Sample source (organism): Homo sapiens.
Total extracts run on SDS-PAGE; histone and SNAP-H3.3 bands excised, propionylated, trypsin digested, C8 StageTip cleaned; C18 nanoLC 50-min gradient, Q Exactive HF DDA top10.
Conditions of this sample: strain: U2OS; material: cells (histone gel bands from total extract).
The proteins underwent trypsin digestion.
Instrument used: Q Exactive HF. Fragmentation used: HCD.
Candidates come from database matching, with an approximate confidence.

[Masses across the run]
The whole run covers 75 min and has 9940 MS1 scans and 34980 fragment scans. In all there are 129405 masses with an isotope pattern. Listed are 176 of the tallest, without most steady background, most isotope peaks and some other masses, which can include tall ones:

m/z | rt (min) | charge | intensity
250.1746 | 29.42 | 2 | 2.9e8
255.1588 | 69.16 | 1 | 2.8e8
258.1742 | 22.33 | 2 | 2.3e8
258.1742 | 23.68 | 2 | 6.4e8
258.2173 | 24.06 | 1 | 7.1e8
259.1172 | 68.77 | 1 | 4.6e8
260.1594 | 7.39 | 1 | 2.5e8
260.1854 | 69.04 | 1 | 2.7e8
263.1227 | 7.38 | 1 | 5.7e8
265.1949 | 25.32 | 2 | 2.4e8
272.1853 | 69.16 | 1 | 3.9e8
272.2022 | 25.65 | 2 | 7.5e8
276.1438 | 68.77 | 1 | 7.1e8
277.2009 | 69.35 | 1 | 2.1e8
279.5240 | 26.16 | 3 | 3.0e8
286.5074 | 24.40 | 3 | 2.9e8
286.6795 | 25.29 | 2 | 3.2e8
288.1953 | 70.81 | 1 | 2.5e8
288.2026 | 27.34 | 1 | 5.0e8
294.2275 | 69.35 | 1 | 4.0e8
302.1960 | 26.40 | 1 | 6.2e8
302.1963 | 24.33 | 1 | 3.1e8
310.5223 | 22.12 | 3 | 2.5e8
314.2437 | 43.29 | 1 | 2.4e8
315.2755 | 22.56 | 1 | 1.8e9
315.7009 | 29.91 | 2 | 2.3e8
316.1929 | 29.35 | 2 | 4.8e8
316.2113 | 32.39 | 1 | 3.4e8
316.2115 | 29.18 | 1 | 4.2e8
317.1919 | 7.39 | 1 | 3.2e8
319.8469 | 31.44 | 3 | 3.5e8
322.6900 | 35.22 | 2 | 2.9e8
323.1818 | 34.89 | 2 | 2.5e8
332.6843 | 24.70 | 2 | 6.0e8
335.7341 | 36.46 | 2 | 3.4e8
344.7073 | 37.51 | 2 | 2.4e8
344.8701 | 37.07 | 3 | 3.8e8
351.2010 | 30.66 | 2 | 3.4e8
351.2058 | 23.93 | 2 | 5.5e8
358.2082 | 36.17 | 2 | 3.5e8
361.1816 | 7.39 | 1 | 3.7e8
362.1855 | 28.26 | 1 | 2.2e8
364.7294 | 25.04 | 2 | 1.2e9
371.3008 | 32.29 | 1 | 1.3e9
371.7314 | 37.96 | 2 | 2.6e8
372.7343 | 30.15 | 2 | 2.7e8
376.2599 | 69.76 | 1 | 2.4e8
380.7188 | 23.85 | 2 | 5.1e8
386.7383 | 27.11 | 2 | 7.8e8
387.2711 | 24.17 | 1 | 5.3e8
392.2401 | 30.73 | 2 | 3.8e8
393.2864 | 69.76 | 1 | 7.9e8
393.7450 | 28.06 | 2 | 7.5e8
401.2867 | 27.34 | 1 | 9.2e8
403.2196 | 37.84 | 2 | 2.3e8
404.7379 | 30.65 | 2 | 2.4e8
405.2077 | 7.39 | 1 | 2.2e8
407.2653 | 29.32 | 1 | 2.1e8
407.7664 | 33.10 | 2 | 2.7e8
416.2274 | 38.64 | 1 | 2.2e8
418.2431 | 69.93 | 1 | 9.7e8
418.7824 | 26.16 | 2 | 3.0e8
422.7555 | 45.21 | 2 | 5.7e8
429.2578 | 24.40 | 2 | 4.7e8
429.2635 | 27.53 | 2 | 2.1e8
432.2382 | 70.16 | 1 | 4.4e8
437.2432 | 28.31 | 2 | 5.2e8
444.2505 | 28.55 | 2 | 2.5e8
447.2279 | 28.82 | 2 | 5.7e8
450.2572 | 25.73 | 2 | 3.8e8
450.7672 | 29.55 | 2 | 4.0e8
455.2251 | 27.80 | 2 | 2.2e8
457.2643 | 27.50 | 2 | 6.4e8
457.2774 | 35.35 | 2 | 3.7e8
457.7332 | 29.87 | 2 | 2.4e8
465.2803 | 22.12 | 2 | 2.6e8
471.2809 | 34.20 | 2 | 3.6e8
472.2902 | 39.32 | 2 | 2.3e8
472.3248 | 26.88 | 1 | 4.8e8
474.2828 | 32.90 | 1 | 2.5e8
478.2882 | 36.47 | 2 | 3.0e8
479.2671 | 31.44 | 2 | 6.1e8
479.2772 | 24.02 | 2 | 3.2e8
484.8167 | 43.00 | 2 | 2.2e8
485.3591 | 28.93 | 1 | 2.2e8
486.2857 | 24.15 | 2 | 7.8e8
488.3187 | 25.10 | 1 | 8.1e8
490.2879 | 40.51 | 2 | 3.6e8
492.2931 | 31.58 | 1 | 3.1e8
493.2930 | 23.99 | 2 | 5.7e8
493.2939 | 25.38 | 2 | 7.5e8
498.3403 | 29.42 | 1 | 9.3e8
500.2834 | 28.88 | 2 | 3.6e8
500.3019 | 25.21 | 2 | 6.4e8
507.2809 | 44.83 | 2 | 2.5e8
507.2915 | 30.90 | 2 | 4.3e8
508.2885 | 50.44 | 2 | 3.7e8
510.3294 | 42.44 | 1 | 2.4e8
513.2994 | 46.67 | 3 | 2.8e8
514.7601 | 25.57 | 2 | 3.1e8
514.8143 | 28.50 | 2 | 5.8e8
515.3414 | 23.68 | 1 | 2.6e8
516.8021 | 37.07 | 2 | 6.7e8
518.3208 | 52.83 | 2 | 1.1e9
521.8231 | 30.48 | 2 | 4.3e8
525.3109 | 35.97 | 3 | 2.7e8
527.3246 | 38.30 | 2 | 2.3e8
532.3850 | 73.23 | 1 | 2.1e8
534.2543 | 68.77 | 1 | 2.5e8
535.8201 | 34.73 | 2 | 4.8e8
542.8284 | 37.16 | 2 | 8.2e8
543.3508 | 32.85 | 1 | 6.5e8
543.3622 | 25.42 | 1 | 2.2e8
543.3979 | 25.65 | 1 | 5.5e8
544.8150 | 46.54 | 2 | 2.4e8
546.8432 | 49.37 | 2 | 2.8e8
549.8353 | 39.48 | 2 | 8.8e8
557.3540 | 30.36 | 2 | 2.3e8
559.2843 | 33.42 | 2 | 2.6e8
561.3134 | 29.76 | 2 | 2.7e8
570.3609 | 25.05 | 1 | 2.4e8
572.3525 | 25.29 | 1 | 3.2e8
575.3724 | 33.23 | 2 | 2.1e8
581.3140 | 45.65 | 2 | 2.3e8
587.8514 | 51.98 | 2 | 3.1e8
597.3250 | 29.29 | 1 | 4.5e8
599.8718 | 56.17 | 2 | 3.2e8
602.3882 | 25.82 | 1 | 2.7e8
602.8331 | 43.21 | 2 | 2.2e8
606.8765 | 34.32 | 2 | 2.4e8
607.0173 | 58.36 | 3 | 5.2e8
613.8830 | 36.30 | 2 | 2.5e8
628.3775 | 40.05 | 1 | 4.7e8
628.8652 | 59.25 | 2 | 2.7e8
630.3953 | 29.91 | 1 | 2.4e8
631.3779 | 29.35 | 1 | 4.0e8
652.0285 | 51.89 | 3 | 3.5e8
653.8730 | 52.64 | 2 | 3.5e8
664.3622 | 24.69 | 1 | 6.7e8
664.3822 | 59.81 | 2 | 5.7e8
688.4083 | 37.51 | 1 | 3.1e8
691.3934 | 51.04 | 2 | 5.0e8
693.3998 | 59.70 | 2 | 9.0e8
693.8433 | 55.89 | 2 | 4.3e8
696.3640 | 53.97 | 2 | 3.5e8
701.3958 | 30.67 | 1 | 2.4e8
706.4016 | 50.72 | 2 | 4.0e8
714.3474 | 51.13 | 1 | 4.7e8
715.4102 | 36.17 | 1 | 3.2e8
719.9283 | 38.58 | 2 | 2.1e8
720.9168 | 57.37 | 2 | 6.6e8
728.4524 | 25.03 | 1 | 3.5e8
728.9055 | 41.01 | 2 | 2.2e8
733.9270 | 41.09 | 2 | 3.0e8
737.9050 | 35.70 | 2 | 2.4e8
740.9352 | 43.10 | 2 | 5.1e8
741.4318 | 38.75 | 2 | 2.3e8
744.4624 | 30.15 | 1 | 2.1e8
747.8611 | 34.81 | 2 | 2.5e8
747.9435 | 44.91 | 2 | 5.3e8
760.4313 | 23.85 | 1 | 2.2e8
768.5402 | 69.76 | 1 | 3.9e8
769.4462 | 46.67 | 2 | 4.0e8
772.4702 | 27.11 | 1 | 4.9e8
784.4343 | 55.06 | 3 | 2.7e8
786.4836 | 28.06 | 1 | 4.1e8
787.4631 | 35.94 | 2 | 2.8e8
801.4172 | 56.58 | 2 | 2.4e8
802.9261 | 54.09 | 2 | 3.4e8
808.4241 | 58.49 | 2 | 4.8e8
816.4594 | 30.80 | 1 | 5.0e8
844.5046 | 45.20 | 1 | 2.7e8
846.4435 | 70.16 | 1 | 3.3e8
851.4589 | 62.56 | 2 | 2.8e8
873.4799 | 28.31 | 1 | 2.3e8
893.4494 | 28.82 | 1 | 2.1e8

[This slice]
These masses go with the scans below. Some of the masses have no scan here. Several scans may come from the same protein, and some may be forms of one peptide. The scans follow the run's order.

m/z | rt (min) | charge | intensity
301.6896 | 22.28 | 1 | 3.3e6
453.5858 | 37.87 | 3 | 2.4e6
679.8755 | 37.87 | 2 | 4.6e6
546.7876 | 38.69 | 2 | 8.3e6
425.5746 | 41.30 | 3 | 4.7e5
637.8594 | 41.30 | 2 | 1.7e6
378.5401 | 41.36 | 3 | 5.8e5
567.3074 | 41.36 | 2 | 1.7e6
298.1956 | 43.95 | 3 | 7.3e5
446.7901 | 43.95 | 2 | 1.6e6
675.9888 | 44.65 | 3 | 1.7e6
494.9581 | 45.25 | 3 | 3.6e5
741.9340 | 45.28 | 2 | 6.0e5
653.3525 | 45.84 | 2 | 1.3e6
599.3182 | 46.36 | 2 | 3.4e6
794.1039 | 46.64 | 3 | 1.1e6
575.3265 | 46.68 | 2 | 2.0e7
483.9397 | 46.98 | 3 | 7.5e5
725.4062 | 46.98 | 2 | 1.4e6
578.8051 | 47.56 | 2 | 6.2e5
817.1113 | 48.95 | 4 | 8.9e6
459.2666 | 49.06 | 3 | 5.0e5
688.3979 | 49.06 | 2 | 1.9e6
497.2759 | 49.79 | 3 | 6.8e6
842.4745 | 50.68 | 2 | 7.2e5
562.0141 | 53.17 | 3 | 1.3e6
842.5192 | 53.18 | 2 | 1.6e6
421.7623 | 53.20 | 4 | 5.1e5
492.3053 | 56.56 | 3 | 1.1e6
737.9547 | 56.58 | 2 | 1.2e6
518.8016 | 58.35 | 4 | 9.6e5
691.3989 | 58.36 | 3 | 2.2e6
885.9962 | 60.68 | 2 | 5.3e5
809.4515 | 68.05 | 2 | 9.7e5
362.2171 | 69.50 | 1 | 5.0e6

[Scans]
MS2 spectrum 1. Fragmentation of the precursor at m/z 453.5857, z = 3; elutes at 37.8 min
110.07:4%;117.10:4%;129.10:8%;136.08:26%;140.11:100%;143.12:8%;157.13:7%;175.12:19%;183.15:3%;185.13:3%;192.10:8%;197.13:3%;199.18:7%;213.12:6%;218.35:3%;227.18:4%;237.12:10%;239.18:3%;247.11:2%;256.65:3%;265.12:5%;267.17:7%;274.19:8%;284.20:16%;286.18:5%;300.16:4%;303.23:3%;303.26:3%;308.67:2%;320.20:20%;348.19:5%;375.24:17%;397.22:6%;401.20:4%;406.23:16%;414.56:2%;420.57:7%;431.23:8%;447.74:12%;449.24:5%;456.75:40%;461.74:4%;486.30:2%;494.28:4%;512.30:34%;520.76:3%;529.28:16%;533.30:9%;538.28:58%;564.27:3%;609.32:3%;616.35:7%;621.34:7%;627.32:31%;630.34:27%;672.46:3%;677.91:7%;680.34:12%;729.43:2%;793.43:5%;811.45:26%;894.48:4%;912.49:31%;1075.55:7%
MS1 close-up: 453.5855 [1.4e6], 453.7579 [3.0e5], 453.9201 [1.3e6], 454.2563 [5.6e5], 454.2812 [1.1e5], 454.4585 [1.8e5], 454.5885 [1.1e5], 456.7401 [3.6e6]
Top hit: VK[+56.0262]YTK[+56.0262]DHTVR
Est. probability: 0.90
Labelled peaks:
Imm-H: 110.07
Imm-Y: 136.08
y1: 175.12
YT-CO internal: 237.12
YT-H2O internal: 247.11
y4^2+: 256.65
YT internal: 265.12
b2-NH3: 267.17
y2: 274.19
b2: 284.20
TK[+56.0262] internal: 286.18
K[+56.0262]D internal: 300.16
K[+56.0262]Y-CO internal: 320.20
K[+56.0262]Y internal: 348.19
y3: 375.24
y6-H2O^2+: 397.22
TK[+56.0262]D internal: 401.20
y6^2+: 406.23
y9^3+: 420.57
y7-H2O^2+: 447.74
K[+56.0262]YT internal: 449.24
y7^2+: 456.75
y4-H2O: 494.28
y4: 512.30
y8-H2O^2+: 529.28
y8^2+: 538.28
YTK[+56.0262]D internal: 564.27
y9-H2O^2+: 621.34
y5: 627.32
y9^2+: 630.34
y6-H2O: 793.43
y6: 811.45
y7-H2O: 894.48
y7: 912.49
y8: 1075.55

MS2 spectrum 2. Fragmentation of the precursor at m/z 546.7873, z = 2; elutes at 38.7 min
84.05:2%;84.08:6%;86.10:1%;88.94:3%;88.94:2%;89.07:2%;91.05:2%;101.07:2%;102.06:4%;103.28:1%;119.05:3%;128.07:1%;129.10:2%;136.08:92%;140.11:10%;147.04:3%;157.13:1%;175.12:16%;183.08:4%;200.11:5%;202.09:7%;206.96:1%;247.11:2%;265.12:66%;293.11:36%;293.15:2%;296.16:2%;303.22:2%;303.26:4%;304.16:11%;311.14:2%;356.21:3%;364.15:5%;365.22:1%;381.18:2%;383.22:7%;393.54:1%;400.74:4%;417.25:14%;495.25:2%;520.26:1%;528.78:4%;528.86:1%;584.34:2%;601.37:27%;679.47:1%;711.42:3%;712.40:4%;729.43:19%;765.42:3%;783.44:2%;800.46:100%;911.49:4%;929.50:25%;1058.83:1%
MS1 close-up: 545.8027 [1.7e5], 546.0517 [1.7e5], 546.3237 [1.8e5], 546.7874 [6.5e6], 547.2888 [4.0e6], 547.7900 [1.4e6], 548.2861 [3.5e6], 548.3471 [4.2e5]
Top hit: YEAQK[+56.0262]LER
Est. probability: 0.90
Labelled peaks:
Imm-E-H2O: 84.05
Imm-L/I: 86.10
Imm-Q: 101.07
Imm-E: 102.06
Imm-Y: 136.08
y1: 175.12
a2: 265.12
b2: 293.11
y2: 304.16
y5-H2O^2+: 356.21
b3: 364.15
y5^2+: 365.22
y6^2+: 400.74
y3: 417.25
y4-NH3: 584.34
y4: 601.37
y5-H2O: 711.42
y5-NH3: 712.40
y5: 729.43
y6-NH3: 783.44
y6: 800.46
y7-H2O: 911.49
y7: 929.50

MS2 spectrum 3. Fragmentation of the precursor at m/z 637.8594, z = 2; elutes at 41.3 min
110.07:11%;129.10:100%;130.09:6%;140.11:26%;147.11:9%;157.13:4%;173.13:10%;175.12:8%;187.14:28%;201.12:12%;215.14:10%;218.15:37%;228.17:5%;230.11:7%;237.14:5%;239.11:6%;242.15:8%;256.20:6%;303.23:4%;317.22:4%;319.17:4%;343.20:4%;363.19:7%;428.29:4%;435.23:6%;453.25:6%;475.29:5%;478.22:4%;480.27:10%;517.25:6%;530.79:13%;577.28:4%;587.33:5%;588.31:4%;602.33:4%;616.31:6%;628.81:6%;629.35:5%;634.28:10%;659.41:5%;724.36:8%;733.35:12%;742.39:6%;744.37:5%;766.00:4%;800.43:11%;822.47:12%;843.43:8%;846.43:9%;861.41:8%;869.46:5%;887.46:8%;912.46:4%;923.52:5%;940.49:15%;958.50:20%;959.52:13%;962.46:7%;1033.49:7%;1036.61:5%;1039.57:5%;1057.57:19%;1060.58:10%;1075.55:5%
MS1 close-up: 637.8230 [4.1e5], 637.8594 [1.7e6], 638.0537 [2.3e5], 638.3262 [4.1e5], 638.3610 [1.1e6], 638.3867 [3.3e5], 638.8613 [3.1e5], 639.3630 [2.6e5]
Top hit: TLTHYK[+56.0262]SAVKA
Est. probability: 0.90
Labelled peaks:
Imm-H: 110.07
a2: 187.14
y2-NH3: 201.12
b2: 215.14
y2: 218.15
VK internal: 228.17
TH internal: 239.11
y3: 317.22
K[+56.0262]SA internal: 343.20
b4-H2O: 435.23
b4: 453.25
y5: 475.29
y8^2+: 480.27
y9^2+: 530.79
y10^2+: 587.33
a5: 588.31
b5: 616.31
precursor-NH3^2+: 629.35
y6: 659.41
b6: 800.43
y7: 822.47
b7-H2O: 869.46
b7: 887.46
b8-H2O: 940.49
b8: 958.50
b9-H2O: 1039.57
b9: 1057.57
y9: 1060.58

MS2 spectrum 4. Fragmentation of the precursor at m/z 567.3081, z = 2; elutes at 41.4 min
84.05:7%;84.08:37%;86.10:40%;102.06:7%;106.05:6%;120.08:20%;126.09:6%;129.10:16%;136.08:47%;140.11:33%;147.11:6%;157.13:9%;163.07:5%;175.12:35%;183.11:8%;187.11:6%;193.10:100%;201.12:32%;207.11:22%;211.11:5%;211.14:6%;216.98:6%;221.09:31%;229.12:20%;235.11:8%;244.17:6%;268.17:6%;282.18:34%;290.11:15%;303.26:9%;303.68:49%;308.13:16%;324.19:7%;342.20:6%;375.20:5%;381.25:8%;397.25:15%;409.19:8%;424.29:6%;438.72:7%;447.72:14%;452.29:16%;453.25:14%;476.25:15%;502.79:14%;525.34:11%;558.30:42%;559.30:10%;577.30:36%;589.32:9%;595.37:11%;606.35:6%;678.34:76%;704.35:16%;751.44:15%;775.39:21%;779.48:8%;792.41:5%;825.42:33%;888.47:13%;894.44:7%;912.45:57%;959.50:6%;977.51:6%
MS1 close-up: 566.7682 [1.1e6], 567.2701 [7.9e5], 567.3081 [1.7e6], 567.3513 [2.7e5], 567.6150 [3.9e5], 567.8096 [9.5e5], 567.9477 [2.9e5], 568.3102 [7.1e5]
Top hit: EVLADFQRR
Est. probability: 0.98
Labelled peaks:
Imm-E-H2O: 84.05
Imm-L/I: 86.10
a1: 102.06
Imm-F: 120.08
y1: 175.12
a2: 201.12
b2-H2O: 211.11
b2: 229.12
y4^2+: 303.68
b3-H2O: 324.19
b3: 342.20
y7^2+: 453.25
y8^2+: 502.79
precursor-H2O^2+: 558.30
y4-NH3: 589.32
y4: 606.35
y5-NH3: 704.35
y6-NH3: 775.39
y6: 792.41
y7-NH3: 888.47
b8: 959.50
Likely interfering peptide: GYSFTTTAER [z=2] - b2 221.09, b3 308.13, y3 375.20, y4 476.25, y5 577.30, y6 678.34, y7 825.42, y8 912.45

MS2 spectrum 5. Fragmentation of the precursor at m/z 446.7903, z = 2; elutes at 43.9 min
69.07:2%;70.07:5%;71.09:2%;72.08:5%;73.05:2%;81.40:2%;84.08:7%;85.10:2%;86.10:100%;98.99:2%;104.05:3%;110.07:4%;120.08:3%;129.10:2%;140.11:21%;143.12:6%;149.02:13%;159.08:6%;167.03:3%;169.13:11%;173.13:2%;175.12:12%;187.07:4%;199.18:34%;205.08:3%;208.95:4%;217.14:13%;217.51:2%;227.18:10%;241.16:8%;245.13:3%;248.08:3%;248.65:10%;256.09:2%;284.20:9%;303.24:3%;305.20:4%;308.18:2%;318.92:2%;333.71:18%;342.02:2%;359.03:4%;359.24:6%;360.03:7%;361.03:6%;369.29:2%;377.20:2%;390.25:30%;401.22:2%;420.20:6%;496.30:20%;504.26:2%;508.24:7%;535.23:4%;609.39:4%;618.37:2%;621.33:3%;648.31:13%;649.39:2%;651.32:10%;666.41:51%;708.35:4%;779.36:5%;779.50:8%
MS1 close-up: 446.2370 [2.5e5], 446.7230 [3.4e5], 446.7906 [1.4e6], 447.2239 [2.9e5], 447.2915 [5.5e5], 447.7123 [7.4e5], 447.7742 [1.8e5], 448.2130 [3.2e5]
Top hit: ILGIHK[+56.0262]R
Est. probability: 0.90
Labelled peaks:
Imm-L/I: 86.10
Imm-H: 110.07
y1: 175.12
a2: 199.18
b2: 227.18
b3: 284.20
y4^2+: 305.20
y5^2+: 333.71
y2: 359.24
y6^2+: 390.25
y3: 496.30
y4: 609.39
y5: 666.41
y6: 779.50

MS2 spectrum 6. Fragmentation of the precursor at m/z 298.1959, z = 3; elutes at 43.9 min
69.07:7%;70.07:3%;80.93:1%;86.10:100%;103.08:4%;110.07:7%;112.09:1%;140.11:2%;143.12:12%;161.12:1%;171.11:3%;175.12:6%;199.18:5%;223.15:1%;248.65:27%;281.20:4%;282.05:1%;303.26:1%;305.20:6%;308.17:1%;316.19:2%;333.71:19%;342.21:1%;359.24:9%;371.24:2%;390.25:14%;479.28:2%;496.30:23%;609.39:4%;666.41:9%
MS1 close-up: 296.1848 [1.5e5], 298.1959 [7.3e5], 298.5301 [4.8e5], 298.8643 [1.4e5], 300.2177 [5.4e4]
The same neutral mass as scan 5, in a different charge state and at about the same time. The peaks in common include that scan's y1, y2, y3, y4, y4^2+, y5, y5^2+ and y6^2+.
Top hit: ILGIHK[+56.0262]R
Est. probability: 0.90
Labelled peaks:
Imm-L/I: 86.10
Imm-H: 110.07
Imm-R-NH3: 112.09
LG-CO internal: 143.12
LG internal: 171.11
y1: 175.12
a2: 199.18
y3^2+: 248.65
y4^2+: 305.20
GIH internal: 308.17
y5^2+: 333.71
y2-NH3: 342.21
y2: 359.24
y6^2+: 390.25
y3-NH3: 479.28
y3: 496.30
y4: 609.39
y5: 666.41

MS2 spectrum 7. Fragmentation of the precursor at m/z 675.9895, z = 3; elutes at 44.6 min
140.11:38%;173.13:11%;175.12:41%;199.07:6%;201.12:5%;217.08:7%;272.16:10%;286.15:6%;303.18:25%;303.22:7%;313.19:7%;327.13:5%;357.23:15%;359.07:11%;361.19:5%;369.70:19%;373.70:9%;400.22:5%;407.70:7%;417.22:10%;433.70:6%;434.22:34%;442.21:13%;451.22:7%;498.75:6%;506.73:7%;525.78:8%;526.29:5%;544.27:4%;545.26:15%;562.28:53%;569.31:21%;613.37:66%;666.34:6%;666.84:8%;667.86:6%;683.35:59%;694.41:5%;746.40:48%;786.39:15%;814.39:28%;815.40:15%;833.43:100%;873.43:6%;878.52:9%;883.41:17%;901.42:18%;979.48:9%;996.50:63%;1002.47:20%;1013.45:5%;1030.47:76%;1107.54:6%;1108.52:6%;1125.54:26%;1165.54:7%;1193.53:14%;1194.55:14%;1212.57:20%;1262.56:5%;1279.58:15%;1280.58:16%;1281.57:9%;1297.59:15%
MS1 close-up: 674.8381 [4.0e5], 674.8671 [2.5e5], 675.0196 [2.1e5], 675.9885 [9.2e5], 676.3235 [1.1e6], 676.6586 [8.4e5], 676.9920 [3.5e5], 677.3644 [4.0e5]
Top hit: SIRPDNMSEYSK[+56.0262]QMQR
Est. probability: 0.90
Labelled peaks:
a2: 173.13
y1: 175.12
SE-H2O internal: 199.07
b2: 201.12
SE internal: 217.08
SK[+56.0262] internal: 272.16
y2-NH3: 286.15
y2: 303.18
K[+56.0262]Q internal: 313.19
PDN internal: 327.13
b3: 357.23
y5^2+: 373.70
SK[+56.0262]Q internal: 400.22
b7^2+: 407.70
y6^2+: 417.22
y3: 434.22
b8-H2O^2+: 442.21
b8^2+: 451.22
y7^2+: 498.75
b9-H2O^2+: 506.73
y4-H2O: 544.27
y4-NH3: 545.26
y4: 562.28
b5: 569.31
b6: 683.35
y5: 746.40
a7: 786.39
b7: 814.39
y6: 833.43
a8: 873.43
b8-H2O: 883.41
b8: 901.42
y7-NH3: 979.48
y7: 996.50
a9: 1002.47
b9-NH3: 1013.45
b9: 1030.47
y8-H2O: 1107.54
y8-NH3: 1108.52
y8: 1125.54
a10: 1165.54
b10: 1193.53
y9: 1212.57
b11-H2O: 1262.56

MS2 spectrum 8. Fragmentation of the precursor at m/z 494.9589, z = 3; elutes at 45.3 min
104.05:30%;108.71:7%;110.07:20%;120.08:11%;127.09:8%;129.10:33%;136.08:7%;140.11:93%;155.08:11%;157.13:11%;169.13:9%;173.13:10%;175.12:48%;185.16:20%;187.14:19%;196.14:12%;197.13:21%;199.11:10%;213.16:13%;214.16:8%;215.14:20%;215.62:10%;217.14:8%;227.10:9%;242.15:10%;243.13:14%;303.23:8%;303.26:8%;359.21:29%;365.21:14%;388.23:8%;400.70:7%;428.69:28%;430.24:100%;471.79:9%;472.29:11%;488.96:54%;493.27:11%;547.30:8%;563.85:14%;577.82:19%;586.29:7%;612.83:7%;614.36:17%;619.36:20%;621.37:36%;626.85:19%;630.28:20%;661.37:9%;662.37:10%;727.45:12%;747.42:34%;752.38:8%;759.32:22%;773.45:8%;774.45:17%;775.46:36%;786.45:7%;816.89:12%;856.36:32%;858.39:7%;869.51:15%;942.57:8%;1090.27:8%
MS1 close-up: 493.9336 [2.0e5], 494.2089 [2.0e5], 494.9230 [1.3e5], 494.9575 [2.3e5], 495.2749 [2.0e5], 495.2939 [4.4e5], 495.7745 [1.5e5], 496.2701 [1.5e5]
Top hit: QLDK[+56.0262]SKLK[+56.0262]PGTR
Est. probability: 0.90
Labelled peaks:
y1: 175.12
a2: 214.16
y4^2+: 215.62
b2: 242.15
y4: 430.24
y8^2+: 471.79
precursor-H2O^3+: 488.96
y9^2+: 563.85
y5: 614.36
y10^2+: 621.37
y6: 727.45
b7: 869.51
y8: 942.57

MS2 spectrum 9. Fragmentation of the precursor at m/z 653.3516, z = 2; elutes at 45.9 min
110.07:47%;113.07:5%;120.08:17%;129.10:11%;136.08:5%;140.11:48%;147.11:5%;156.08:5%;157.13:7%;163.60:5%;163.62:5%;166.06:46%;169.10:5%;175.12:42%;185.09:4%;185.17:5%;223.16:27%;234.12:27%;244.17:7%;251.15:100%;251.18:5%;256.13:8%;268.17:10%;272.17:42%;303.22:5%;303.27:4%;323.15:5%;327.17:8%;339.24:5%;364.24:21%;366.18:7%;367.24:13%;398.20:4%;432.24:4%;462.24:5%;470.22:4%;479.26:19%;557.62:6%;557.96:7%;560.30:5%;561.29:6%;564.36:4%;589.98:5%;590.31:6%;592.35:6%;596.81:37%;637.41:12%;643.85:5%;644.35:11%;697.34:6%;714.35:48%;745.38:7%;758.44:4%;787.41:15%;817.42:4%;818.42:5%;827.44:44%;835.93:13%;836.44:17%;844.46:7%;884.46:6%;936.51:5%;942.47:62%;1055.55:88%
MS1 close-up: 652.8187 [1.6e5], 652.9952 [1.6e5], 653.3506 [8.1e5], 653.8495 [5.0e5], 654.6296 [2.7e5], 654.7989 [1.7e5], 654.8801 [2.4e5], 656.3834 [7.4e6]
Top hit: IHIDLPNEQAR
Est. probability: 0.99
Labelled peaks:
Imm-H: 110.07
y1: 175.12
a2: 223.16
b2: 251.15
b3: 364.24
HID internal: 366.18
b4: 479.26
a5: 564.36
b5: 592.35
y10^2+: 596.81
precursor-H2O^2+: 644.35
y6: 714.35
y7: 827.44
y8: 942.47
y9: 1055.55

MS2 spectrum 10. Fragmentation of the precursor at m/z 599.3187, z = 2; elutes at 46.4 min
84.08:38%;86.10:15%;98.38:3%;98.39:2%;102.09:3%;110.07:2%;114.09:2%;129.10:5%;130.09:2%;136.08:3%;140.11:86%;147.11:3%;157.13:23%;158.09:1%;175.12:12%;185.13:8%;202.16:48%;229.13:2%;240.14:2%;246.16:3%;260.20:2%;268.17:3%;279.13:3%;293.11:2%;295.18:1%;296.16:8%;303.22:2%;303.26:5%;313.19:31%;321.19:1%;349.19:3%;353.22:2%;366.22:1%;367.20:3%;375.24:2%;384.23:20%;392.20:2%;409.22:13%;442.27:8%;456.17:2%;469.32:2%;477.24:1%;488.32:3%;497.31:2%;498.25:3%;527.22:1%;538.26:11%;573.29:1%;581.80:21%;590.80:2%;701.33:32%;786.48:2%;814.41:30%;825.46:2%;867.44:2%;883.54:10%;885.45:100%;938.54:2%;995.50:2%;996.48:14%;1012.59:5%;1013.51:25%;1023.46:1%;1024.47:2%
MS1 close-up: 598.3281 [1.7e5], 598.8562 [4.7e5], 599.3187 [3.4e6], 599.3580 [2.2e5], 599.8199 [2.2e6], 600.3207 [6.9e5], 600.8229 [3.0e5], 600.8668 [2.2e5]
Top hit: K[+56.0262]QALYEYAR
Est. probability: 0.70
Competing matches: [+56.0262]-KQALYEYAR, 0.15
Labelled peaks (best match):
Imm-L/I: 86.10
Imm-Y: 136.08
a1: 157.13
y1-NH3: 158.09
y1: 175.12
AL internal: 185.13
y2-NH3: 229.13
y2: 246.16
YE internal: 293.11
b2-H2O: 295.18
b2-NH3: 296.16
b2: 313.19
b3-NH3: 367.20
b3: 384.23
y3-NH3: 392.20
y3: 409.22
YEY internal: 456.17
a4: 469.32
ALYE internal: 477.24
b4: 497.31
y8-H2O^2+: 498.25
YEYA internal: 527.22
y4: 538.26
y5: 701.33
y6: 814.41
y7-H2O: 867.44
y7: 885.45
y8-H2O: 995.50
y8-NH3: 996.48
y8: 1013.51

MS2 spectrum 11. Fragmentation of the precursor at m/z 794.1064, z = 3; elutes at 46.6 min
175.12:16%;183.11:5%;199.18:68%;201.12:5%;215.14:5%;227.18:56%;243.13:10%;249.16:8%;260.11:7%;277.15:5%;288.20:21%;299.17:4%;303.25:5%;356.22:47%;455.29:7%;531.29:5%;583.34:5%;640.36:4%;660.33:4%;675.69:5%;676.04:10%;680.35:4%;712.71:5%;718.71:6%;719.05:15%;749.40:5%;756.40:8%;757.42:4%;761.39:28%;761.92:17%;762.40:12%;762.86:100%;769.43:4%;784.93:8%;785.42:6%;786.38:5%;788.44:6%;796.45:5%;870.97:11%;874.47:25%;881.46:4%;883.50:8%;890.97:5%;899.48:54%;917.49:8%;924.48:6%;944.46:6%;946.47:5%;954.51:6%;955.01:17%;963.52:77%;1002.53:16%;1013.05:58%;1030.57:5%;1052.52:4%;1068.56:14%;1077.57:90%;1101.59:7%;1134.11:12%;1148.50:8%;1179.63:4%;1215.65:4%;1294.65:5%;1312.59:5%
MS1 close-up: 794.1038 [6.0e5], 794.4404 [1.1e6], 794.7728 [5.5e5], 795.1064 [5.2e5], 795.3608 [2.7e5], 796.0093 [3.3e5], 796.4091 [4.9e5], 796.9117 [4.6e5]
Top hit: LLEVQGSRPGKNVQLTENEIR
Est. probability: 0.99
Labelled peaks:
y1: 175.12
a2: 199.18
LT internal: 215.14
b2: 227.18
LE internal: 243.13
y2: 288.20
b3: 356.22
b4: 455.29
y4: 531.29
y5: 660.33
y13^2+: 749.40
y6: 761.39
precursor-NH3^3+: 788.44
y15^2+: 870.97
y7: 874.47
b8: 883.50
y16-NH3^2+: 890.97
y16^2+: 899.48
y17-H2O^2+: 954.51
y17-NH3^2+: 955.01
y17^2+: 963.52
y8: 1002.53
y18^2+: 1013.05
y19-H2O^2+: 1068.56
y19^2+: 1077.57
y9: 1101.59
y20^2+: 1134.11

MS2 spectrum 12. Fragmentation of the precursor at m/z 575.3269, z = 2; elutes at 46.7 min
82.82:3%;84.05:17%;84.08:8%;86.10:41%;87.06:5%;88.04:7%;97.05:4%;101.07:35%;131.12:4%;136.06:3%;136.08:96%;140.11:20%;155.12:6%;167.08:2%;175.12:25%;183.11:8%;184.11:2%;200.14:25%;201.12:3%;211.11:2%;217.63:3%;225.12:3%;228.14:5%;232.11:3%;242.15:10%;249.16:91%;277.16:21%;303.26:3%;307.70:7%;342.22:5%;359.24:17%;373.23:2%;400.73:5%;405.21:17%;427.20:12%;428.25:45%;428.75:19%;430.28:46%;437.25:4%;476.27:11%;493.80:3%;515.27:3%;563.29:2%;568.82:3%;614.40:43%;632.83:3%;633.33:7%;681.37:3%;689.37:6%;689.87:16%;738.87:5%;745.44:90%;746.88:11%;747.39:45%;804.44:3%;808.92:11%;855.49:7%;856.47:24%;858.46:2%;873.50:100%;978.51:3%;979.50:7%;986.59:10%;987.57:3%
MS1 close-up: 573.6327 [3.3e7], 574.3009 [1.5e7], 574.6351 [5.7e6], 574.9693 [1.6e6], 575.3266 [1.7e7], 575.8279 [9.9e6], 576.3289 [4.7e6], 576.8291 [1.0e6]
Top hit: YLQMK[+56.0262]AK[+56.0262]R
Est. probability: 0.90
Labelled peaks:
Imm-Q-NH3: 84.05
Imm-L/I: 86.10
Imm-Q: 101.07
Imm-Y: 136.08
y1: 175.12
LQ internal: 242.15
a2: 249.16
b2: 277.16
y4^2+: 307.70
y2-NH3: 342.22
y2: 359.24
y5^2+: 373.23
b3: 405.21
y6-NH3^2+: 428.75
y3: 430.28
y6^2+: 437.25
y7^2+: 493.80
QMK[+56.0262]A internal: 515.27
y4: 614.40
y5: 745.44
y6-NH3: 856.47
y6: 873.50
y7: 986.59

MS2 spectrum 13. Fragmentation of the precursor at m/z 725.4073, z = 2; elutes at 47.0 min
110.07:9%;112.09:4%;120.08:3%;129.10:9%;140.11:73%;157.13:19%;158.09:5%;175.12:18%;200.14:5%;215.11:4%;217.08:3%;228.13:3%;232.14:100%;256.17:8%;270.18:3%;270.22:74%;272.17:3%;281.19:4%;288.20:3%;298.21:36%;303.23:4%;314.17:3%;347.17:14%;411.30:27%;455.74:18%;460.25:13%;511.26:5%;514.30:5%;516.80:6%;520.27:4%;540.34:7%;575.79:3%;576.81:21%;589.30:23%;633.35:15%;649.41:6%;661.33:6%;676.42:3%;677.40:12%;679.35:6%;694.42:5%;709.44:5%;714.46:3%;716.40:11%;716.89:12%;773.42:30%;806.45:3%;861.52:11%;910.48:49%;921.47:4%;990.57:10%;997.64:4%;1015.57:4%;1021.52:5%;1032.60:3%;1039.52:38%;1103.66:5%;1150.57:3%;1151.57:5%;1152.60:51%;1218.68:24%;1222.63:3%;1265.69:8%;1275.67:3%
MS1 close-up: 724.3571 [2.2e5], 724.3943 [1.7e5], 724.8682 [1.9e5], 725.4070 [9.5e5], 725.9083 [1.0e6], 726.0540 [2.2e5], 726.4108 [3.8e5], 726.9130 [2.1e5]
Top hit: K[+56.0262]LLEHK[+56.0262]EIDGR
Est. probability: 0.90
Labelled peaks:
Imm-H: 110.07
Imm-R-NH3: 112.09
a1: 157.13
y1-NH3: 158.09
y1: 175.12
y2-NH3: 215.11
y2: 232.14
a2: 270.22
b2-NH3: 281.19
b2: 298.21
K[+56.0262]E internal: 314.17
y3: 347.17
b3: 411.30
y7^2+: 455.74
y4: 460.25
y8-H2O^2+: 511.26
y8^2+: 520.27
b4: 540.34
y9^2+: 576.81
y5: 589.30
y10^2+: 633.35
a5: 649.41
b5: 677.40
precursor-H2O^2+: 716.40
precursor-NH3^2+: 716.89
y6: 773.42
b6: 861.52
y7: 910.48
b7: 990.57
y8: 1039.52
b8: 1103.66
y9: 1152.60
b9: 1218.68
y10: 1265.69

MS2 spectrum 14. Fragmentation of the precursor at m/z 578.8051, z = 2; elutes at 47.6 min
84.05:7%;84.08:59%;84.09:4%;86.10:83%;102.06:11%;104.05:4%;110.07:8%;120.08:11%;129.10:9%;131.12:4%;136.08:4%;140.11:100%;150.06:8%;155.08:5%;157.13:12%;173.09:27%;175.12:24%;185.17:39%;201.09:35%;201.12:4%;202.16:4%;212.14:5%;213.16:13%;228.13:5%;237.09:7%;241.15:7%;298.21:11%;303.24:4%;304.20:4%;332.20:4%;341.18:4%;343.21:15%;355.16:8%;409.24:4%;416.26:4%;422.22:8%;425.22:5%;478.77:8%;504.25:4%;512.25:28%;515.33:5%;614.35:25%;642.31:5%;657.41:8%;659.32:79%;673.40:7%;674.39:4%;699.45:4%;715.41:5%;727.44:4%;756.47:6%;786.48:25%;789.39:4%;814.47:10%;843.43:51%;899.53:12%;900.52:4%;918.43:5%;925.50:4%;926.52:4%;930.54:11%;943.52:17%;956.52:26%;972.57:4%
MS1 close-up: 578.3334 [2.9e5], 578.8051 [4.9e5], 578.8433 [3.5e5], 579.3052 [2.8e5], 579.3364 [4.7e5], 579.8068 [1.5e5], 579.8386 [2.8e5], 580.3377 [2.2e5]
Top hit: AEIK[+56.0262]FSSYR
Est. probability: 0.90
Labelled peaks:
Imm-E-H2O: 84.05
Imm-L/I: 86.10
Imm-E: 102.06
Imm-F: 120.08
Imm-Y: 136.08
a2: 173.09
y1: 175.12
b2: 201.09
IK[+56.0262] internal: 298.21
K[+56.0262]F-CO internal: 304.20
K[+56.0262]F internal: 332.20
y6^2+: 422.22
y3: 425.22
y7^2+: 478.77
y4: 512.25
y5: 659.32
y6: 843.43
y7: 956.52

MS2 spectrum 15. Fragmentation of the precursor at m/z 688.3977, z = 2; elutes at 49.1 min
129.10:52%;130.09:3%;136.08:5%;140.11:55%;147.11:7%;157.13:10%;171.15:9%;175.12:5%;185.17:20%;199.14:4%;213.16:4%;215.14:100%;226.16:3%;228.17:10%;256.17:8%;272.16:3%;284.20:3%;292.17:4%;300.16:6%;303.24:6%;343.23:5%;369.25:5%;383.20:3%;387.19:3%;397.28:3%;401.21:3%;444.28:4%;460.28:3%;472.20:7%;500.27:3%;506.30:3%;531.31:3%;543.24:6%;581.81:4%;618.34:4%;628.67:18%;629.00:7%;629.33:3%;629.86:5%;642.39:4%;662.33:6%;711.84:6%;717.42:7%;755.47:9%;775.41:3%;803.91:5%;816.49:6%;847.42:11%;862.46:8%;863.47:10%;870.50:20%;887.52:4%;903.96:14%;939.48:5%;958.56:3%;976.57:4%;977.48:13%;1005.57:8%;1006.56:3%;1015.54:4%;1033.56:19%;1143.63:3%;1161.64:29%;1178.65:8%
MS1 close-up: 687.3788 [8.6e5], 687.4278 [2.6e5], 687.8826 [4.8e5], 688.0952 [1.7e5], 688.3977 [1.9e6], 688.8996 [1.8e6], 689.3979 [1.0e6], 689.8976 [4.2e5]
Top hit: KLESK[+56.0262]LDYKPV
Est. probability: 0.90
Labelled peaks:
Imm-Y: 136.08
y2: 215.14
y3: 343.23
ESK[+56.0262]-H2O internal: 383.20
ESK[+56.0262] internal: 401.21
SK[+56.0262]LD internal: 500.27
y4: 506.30
b10^2+: 629.86
b5: 642.39
b6: 755.47
b7: 870.50
y8: 1005.57
b8-H2O: 1015.54
b8: 1033.56
b9-H2O: 1143.63
b9: 1161.64

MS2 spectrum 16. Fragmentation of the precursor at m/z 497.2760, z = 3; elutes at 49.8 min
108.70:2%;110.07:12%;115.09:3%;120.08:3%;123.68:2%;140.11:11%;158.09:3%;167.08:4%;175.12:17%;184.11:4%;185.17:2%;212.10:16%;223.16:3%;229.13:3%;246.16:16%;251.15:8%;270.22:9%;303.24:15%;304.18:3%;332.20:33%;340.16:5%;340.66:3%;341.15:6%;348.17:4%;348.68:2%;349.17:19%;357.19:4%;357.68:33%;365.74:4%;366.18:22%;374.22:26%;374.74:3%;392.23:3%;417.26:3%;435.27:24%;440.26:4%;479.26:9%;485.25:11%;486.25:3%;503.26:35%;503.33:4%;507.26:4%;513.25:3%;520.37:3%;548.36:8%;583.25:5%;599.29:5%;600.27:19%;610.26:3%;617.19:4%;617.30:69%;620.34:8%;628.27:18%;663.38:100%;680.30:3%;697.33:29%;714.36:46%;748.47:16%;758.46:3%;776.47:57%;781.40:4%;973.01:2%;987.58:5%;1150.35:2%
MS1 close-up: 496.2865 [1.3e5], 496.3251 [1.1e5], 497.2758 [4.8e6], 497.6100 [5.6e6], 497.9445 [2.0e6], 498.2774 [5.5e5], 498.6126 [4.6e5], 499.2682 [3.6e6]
Against scan 9, this peptide measures about 184.12 Da heavier. Recurring here: that scan's y1 and y6. Shifted by that mass: scan 9's b2 to 435.27 (b3 here), b3 to 548.36 (b4 here), b4 to 663.38 (b5 here), b5 to 776.47 (b6 here).
Top hit: K[+56.0262]IHIDLPNEQAR
Est. probability: 0.75
Competing matches: [+56.0262]-KIHIDLPNEQAR, 0.15
Labelled peaks (best match):
Imm-H: 110.07
y1-NH3: 158.09
y1: 175.12
PN-CO internal: 184.11
PN internal: 212.10
IH-CO internal: 223.16
y2-NH3: 229.13
y2: 246.16
IH internal: 251.15
a2: 270.22
b5^2+: 332.20
PNE internal: 341.15
y6-H2O^2+: 348.68
y6-NH3^2+: 349.17
y3-NH3: 357.19
y6^2+: 357.68
HID internal: 366.18
y3: 374.22
b3-H2O: 417.26
b3: 435.27
IHID internal: 479.26
y4-H2O: 485.25
y4: 503.26
a4: 520.37
b4: 548.36
y5-H2O: 599.29
y5-NH3: 600.27
y5: 617.30
b5: 663.38
y6-NH3: 697.33
y6: 714.36
a6: 748.47
b6-H2O: 758.46
b6: 776.47

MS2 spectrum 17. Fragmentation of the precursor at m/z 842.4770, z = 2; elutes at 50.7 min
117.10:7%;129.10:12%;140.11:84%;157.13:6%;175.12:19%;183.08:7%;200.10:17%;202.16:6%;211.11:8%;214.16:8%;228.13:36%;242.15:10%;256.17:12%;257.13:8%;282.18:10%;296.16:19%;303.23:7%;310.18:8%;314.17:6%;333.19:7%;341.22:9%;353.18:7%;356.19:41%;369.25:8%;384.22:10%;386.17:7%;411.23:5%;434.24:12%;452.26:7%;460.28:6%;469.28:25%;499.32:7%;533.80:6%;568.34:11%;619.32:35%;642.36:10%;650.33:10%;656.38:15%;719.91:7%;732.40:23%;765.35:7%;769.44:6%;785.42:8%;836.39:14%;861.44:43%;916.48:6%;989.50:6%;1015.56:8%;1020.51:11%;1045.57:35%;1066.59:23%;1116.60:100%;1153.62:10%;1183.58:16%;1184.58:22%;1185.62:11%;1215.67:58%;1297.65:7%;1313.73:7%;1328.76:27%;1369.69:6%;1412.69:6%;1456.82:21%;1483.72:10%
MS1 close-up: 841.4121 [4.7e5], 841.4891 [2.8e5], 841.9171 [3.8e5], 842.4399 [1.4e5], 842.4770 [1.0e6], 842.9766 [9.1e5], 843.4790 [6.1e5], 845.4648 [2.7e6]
Top hit: VQQLVAK[+56.0262]ELGQTGTR
Est. probability: 0.90
Labelled peaks:
y1: 175.12
b2-NH3: 211.11
QL-CO internal: 214.16
b2: 228.13
QL internal: 242.15
AK[+56.0262] internal: 256.17
QQ internal: 257.13
K[+56.0262]E-H2O internal: 296.16
K[+56.0262]E internal: 314.17
y3: 333.19
QLV internal: 341.22
b3: 356.19
y4: 434.24
b4-NH3: 452.26
b4: 469.28
b5: 568.34
y6: 619.32
y13-H2O^2+: 719.91
y7: 732.40
y8: 861.44
y9: 1045.57
y10: 1116.60
y11: 1215.67
y12: 1328.76
y13: 1456.82

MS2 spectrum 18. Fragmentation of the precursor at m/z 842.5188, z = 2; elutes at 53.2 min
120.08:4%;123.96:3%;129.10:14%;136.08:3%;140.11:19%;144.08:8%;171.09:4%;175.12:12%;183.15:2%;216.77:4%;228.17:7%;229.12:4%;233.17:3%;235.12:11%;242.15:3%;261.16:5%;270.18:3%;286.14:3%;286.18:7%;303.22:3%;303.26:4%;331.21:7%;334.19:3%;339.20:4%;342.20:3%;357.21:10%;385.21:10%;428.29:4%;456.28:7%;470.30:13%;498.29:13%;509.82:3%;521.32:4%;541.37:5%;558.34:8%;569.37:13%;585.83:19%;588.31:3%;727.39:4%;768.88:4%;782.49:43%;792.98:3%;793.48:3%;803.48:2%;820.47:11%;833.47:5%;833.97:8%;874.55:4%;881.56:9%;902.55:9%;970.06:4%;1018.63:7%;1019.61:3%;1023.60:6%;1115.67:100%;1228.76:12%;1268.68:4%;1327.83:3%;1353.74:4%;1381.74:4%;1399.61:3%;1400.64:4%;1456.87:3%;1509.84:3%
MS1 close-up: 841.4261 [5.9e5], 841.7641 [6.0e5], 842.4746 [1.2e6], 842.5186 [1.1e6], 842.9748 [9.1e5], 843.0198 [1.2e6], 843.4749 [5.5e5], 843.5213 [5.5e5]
Top hit: VKEVLPHVPLGVIQR
Est. probability: 0.99
Labelled peaks:
y1: 175.12
b2: 228.17
EV internal: 229.12
PH internal: 235.12
IQ internal: 242.15
LGV internal: 270.18
PHV internal: 334.19
b3-H2O: 339.20
EVL internal: 342.20
b3: 357.21
a4: 428.29
b4: 456.28
KEVL internal: 470.30
y9^2+: 509.82
a5: 541.37
y10^2+: 558.34
b5: 569.37
y7: 782.49
y14^2+: 792.98
y14^2+ M+1: 793.48
b7: 803.48
a8: 874.55
y8: 881.56
b8: 902.55
y9: 1018.63
y10: 1115.67
y11: 1228.76
y12: 1327.83
y13: 1456.87

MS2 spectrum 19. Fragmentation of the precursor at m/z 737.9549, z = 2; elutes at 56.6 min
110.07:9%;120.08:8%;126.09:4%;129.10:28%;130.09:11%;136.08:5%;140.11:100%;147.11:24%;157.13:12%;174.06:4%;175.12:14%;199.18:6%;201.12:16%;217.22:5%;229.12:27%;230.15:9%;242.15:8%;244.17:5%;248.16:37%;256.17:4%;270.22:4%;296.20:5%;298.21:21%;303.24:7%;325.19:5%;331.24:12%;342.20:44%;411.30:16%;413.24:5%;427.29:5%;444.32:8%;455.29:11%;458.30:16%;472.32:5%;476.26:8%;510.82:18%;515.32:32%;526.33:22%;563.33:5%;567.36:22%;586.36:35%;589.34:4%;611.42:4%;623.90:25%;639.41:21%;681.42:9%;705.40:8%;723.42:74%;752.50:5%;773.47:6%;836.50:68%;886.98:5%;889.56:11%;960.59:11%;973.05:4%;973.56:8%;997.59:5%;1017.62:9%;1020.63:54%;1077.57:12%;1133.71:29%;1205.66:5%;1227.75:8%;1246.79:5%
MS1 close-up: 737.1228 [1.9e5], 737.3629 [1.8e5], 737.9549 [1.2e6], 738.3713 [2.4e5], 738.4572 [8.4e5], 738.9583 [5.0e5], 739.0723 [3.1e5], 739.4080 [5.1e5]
Top hit: LDILK[+56.0262]IHAGPITK
Est. probability: 0.90
Labelled peaks:
Imm-H: 110.07
y1-H2O: 129.10
y1-NH3: 130.09
y1: 147.11
a2: 201.12
b2: 229.12
y2-H2O: 230.15
y2: 248.16
LK[+56.0262]-CO internal: 270.22
LK[+56.0262] internal: 298.21
b3: 342.20
ILK[+56.0262] internal: 411.30
a4: 427.29
b4: 455.29
y4: 458.30
y9^2+: 510.82
y5: 515.32
DILK[+56.0262] internal: 526.33
y10^2+: 567.36
y6: 586.36
a5: 611.42
y11^2+: 623.90
b5: 639.41
y12^2+: 681.42
y7-H2O: 705.40
y7: 723.42
b6: 752.50
y8: 836.50
b7: 889.56
b8: 960.59
b9: 1017.62
y9: 1020.63
y10: 1133.71
b11: 1227.75
y11: 1246.79

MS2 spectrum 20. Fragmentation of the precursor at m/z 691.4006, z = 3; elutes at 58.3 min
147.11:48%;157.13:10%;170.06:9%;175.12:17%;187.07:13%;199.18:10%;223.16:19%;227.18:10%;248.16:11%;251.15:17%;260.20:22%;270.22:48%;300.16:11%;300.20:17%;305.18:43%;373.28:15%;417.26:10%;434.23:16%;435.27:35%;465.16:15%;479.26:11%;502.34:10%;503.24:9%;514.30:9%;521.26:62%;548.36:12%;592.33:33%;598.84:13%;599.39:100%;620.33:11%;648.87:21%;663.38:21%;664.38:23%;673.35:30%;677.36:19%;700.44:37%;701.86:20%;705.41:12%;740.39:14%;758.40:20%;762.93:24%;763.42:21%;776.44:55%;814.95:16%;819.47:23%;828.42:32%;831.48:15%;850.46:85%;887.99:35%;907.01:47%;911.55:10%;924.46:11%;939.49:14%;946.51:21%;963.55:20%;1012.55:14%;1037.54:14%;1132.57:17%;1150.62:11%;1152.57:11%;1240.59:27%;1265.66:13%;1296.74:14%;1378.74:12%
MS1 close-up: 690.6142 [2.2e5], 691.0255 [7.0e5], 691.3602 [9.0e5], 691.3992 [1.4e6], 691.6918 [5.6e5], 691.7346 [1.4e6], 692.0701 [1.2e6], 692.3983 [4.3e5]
Top hit: K[+56.0262]IHIDLPNEQARLDILK
Est. probability: 0.85
Competing matches: another sequence or form, 0.15
Labelled peaks:
y1: 147.11
a1: 157.13
y2: 260.20
a2: 270.22
y3: 373.28
b3-H2O: 417.26
b3: 435.27
IHID internal: 479.26
b4: 548.36
y15^3+: 592.33
y11^2+: 648.87
b5: 663.38
y12^2+: 705.41
y13^2+: 762.93
y14^2+: 819.47
b14^2+: 850.46
y15^2+: 887.99
b15^2+: 907.01
b16^2+: 963.55
y11: 1296.74

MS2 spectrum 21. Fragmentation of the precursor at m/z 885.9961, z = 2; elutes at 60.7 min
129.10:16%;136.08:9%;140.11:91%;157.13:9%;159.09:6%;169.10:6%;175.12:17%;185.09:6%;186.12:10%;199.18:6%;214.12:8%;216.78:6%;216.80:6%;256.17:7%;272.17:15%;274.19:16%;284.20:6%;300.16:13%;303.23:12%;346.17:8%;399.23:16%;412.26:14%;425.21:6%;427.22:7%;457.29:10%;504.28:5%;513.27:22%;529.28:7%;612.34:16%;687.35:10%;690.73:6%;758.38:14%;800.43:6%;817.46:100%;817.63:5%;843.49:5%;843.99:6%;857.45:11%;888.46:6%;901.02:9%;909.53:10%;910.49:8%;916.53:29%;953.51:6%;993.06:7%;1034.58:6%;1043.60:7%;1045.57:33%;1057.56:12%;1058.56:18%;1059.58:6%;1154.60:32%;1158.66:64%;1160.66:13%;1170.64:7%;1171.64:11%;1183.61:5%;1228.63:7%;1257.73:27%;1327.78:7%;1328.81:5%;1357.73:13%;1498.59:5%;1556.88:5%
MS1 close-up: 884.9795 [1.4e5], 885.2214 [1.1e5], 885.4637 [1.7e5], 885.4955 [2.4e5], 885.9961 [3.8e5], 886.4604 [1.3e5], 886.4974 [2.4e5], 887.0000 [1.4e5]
Top hit: NVDK[+56.0262]VLEVPPVVYSR isolated at M+1
Est. probability: 0.90
Labelled peaks:
Imm-Y: 136.08
y1: 175.12
a2: 186.12
b2: 214.12
VDK[+56.0262] internal: 399.23
y3: 425.21
b4: 513.27
b5: 612.34
y7-NH3: 800.43
y7: 817.46
y8: 916.53
y9: 1045.57
y10: 1158.66
y11: 1257.73
b12-H2O: 1327.78
y13: 1556.88

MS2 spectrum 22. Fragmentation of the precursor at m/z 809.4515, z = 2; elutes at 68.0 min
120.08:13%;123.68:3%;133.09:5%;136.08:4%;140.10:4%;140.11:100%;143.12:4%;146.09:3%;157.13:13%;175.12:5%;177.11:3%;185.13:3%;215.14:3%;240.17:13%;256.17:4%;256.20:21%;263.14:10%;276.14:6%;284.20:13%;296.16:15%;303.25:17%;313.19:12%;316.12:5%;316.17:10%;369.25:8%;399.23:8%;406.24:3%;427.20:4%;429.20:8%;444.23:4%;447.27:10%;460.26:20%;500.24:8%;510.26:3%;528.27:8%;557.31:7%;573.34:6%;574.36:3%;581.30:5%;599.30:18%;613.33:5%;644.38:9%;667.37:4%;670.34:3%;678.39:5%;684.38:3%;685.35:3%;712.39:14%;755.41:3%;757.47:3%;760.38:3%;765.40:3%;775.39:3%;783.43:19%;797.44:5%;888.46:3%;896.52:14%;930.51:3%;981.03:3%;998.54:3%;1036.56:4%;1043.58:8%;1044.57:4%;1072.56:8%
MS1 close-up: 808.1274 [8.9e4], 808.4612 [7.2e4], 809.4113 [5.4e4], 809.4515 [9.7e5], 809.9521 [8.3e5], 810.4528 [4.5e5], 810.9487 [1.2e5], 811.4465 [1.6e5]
Top hit: K[+56.0262]VDEAIALFQK[+56.0262]ML
Est. probability: 0.60
Competing matches: [+56.0262]-KVDEAIALFQK[+56.0262]ML, 0.30
Labelled peaks (best match):
Imm-F: 120.08
a1: 157.13
AIA internal: 256.17
a2: 256.20
y2: 263.14
b2: 284.20
DEA internal: 316.12
AIAL internal: 369.25
b3: 399.23
DEAI internal: 429.20
QK[+56.0262]M internal: 444.23
y3: 447.27
FQK[+56.0262] internal: 460.26
b4-H2O: 510.26
b4: 528.27
y4-H2O: 557.31
LFQK[+56.0262] internal: 573.34
b5-H2O: 581.30
b5: 599.30
b11^2+: 678.39
b6: 712.39
b7: 783.43
b8: 896.52
b9: 1043.58

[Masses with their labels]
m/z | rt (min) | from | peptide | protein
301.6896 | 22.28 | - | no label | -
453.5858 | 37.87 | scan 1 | VK[+56.0262]YTK[+56.0262]DHTVR | TRIM28
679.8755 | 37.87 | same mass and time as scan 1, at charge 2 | VK[+56.0262]YTK[+56.0262]DHTVR | TRIM28
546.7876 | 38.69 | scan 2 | YEAQK[+56.0262]LER | ACOT7
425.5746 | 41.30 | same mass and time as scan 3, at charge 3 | TLTHYK[+56.0262]SAVKA | ASNS
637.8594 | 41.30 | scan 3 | TLTHYK[+56.0262]SAVKA | ASNS
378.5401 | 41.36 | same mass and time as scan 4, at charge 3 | EVLADFQRR | CRTAP
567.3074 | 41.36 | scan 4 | EVLADFQRR | CRTAP
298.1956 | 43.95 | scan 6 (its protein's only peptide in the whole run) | ILGIHK[+56.0262]R | PALS2 (rests on one peptide)
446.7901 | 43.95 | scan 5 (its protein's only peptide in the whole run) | ILGIHK[+56.0262]R | PALS2 (rests on one peptide)
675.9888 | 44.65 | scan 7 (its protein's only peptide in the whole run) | SIRPDNMSEYSK[+56.0262]QMQR | HDAC1 (or a close relative) (rests on one peptide)
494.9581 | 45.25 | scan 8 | QLDK[+56.0262]SKLK[+56.0262]PGTR | PSMC6
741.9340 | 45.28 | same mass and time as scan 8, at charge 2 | QLDK[+56.0262]SKLK[+56.0262]PGTR | PSMC6
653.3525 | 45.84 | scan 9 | IHIDLPNEQAR | PSMC6
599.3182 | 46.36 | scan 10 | K[+56.0262]QALYEYAR (site uncertain) | AUP1
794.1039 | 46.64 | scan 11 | LLEVQGSRPGKNVQLTENEIR | PPP1CA
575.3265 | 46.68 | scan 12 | YLQMK[+56.0262]AK[+56.0262]R | ACOT7
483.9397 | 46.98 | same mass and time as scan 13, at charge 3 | K[+56.0262]LLEHK[+56.0262]EIDGR | PSMC6
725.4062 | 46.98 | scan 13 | K[+56.0262]LLEHK[+56.0262]EIDGR | PSMC6
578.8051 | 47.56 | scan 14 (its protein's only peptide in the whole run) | AEIK[+56.0262]FSSYR | PTGES2 (rests on one peptide)
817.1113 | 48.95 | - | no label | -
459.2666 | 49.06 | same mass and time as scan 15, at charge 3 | KLESK[+56.0262]LDYKPV | PSMC6
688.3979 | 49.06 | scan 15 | KLESK[+56.0262]LDYKPV | PSMC6
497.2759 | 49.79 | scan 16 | K[+56.0262]IHIDLPNEQAR (site uncertain) | PSMC6
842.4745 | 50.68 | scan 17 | VQQLVAK[+56.0262]ELGQTGTR | AUP1
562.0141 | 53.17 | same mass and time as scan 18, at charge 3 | VKEVLPHVPLGVIQR | AUP1
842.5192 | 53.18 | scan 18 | VKEVLPHVPLGVIQR | AUP1
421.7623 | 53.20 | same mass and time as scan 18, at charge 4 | VKEVLPHVPLGVIQR | AUP1
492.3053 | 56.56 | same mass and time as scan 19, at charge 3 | LDILK[+56.0262]IHAGPITK | PSMC6
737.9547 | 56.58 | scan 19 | LDILK[+56.0262]IHAGPITK | PSMC6
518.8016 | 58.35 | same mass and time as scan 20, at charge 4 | K[+56.0262]IHIDLPNEQARLDILK | PSMC6
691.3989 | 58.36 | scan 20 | K[+56.0262]IHIDLPNEQARLDILK | PSMC6
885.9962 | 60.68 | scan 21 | NVDK[+56.0262]VLEVPPVVYSR isolated at M+1 | ACOT7
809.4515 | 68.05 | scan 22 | K[+56.0262]VDEAIALFQK[+56.0262]ML (site uncertain) | VARS1
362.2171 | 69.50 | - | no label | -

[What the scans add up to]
- Scans 2, 12 and 21: 3 peptides of Cytosolic acyl coenzyme A thioester hydrolase (ACOT7, O00154). These scans cover residues 169-183, 194-201 and 365-372 of its 380 residues.
- Scans 8, 9, 13, 15, 16, 19 and 20: 7 peptides of 26S proteasome regulatory subunit 10B (PSMC6, P62333). These scans cover residues 15-25, 86-97, 298-322 and 379-389 of its 389 residues.
- Scans 10, 17 and 18: 3 peptides of Lipid droplet-regulating VLDL assembly factor AUP1 (AUP1, Q9Y679). These scans cover residues 244-258, 304-318 and 390-398 of its 410 residues.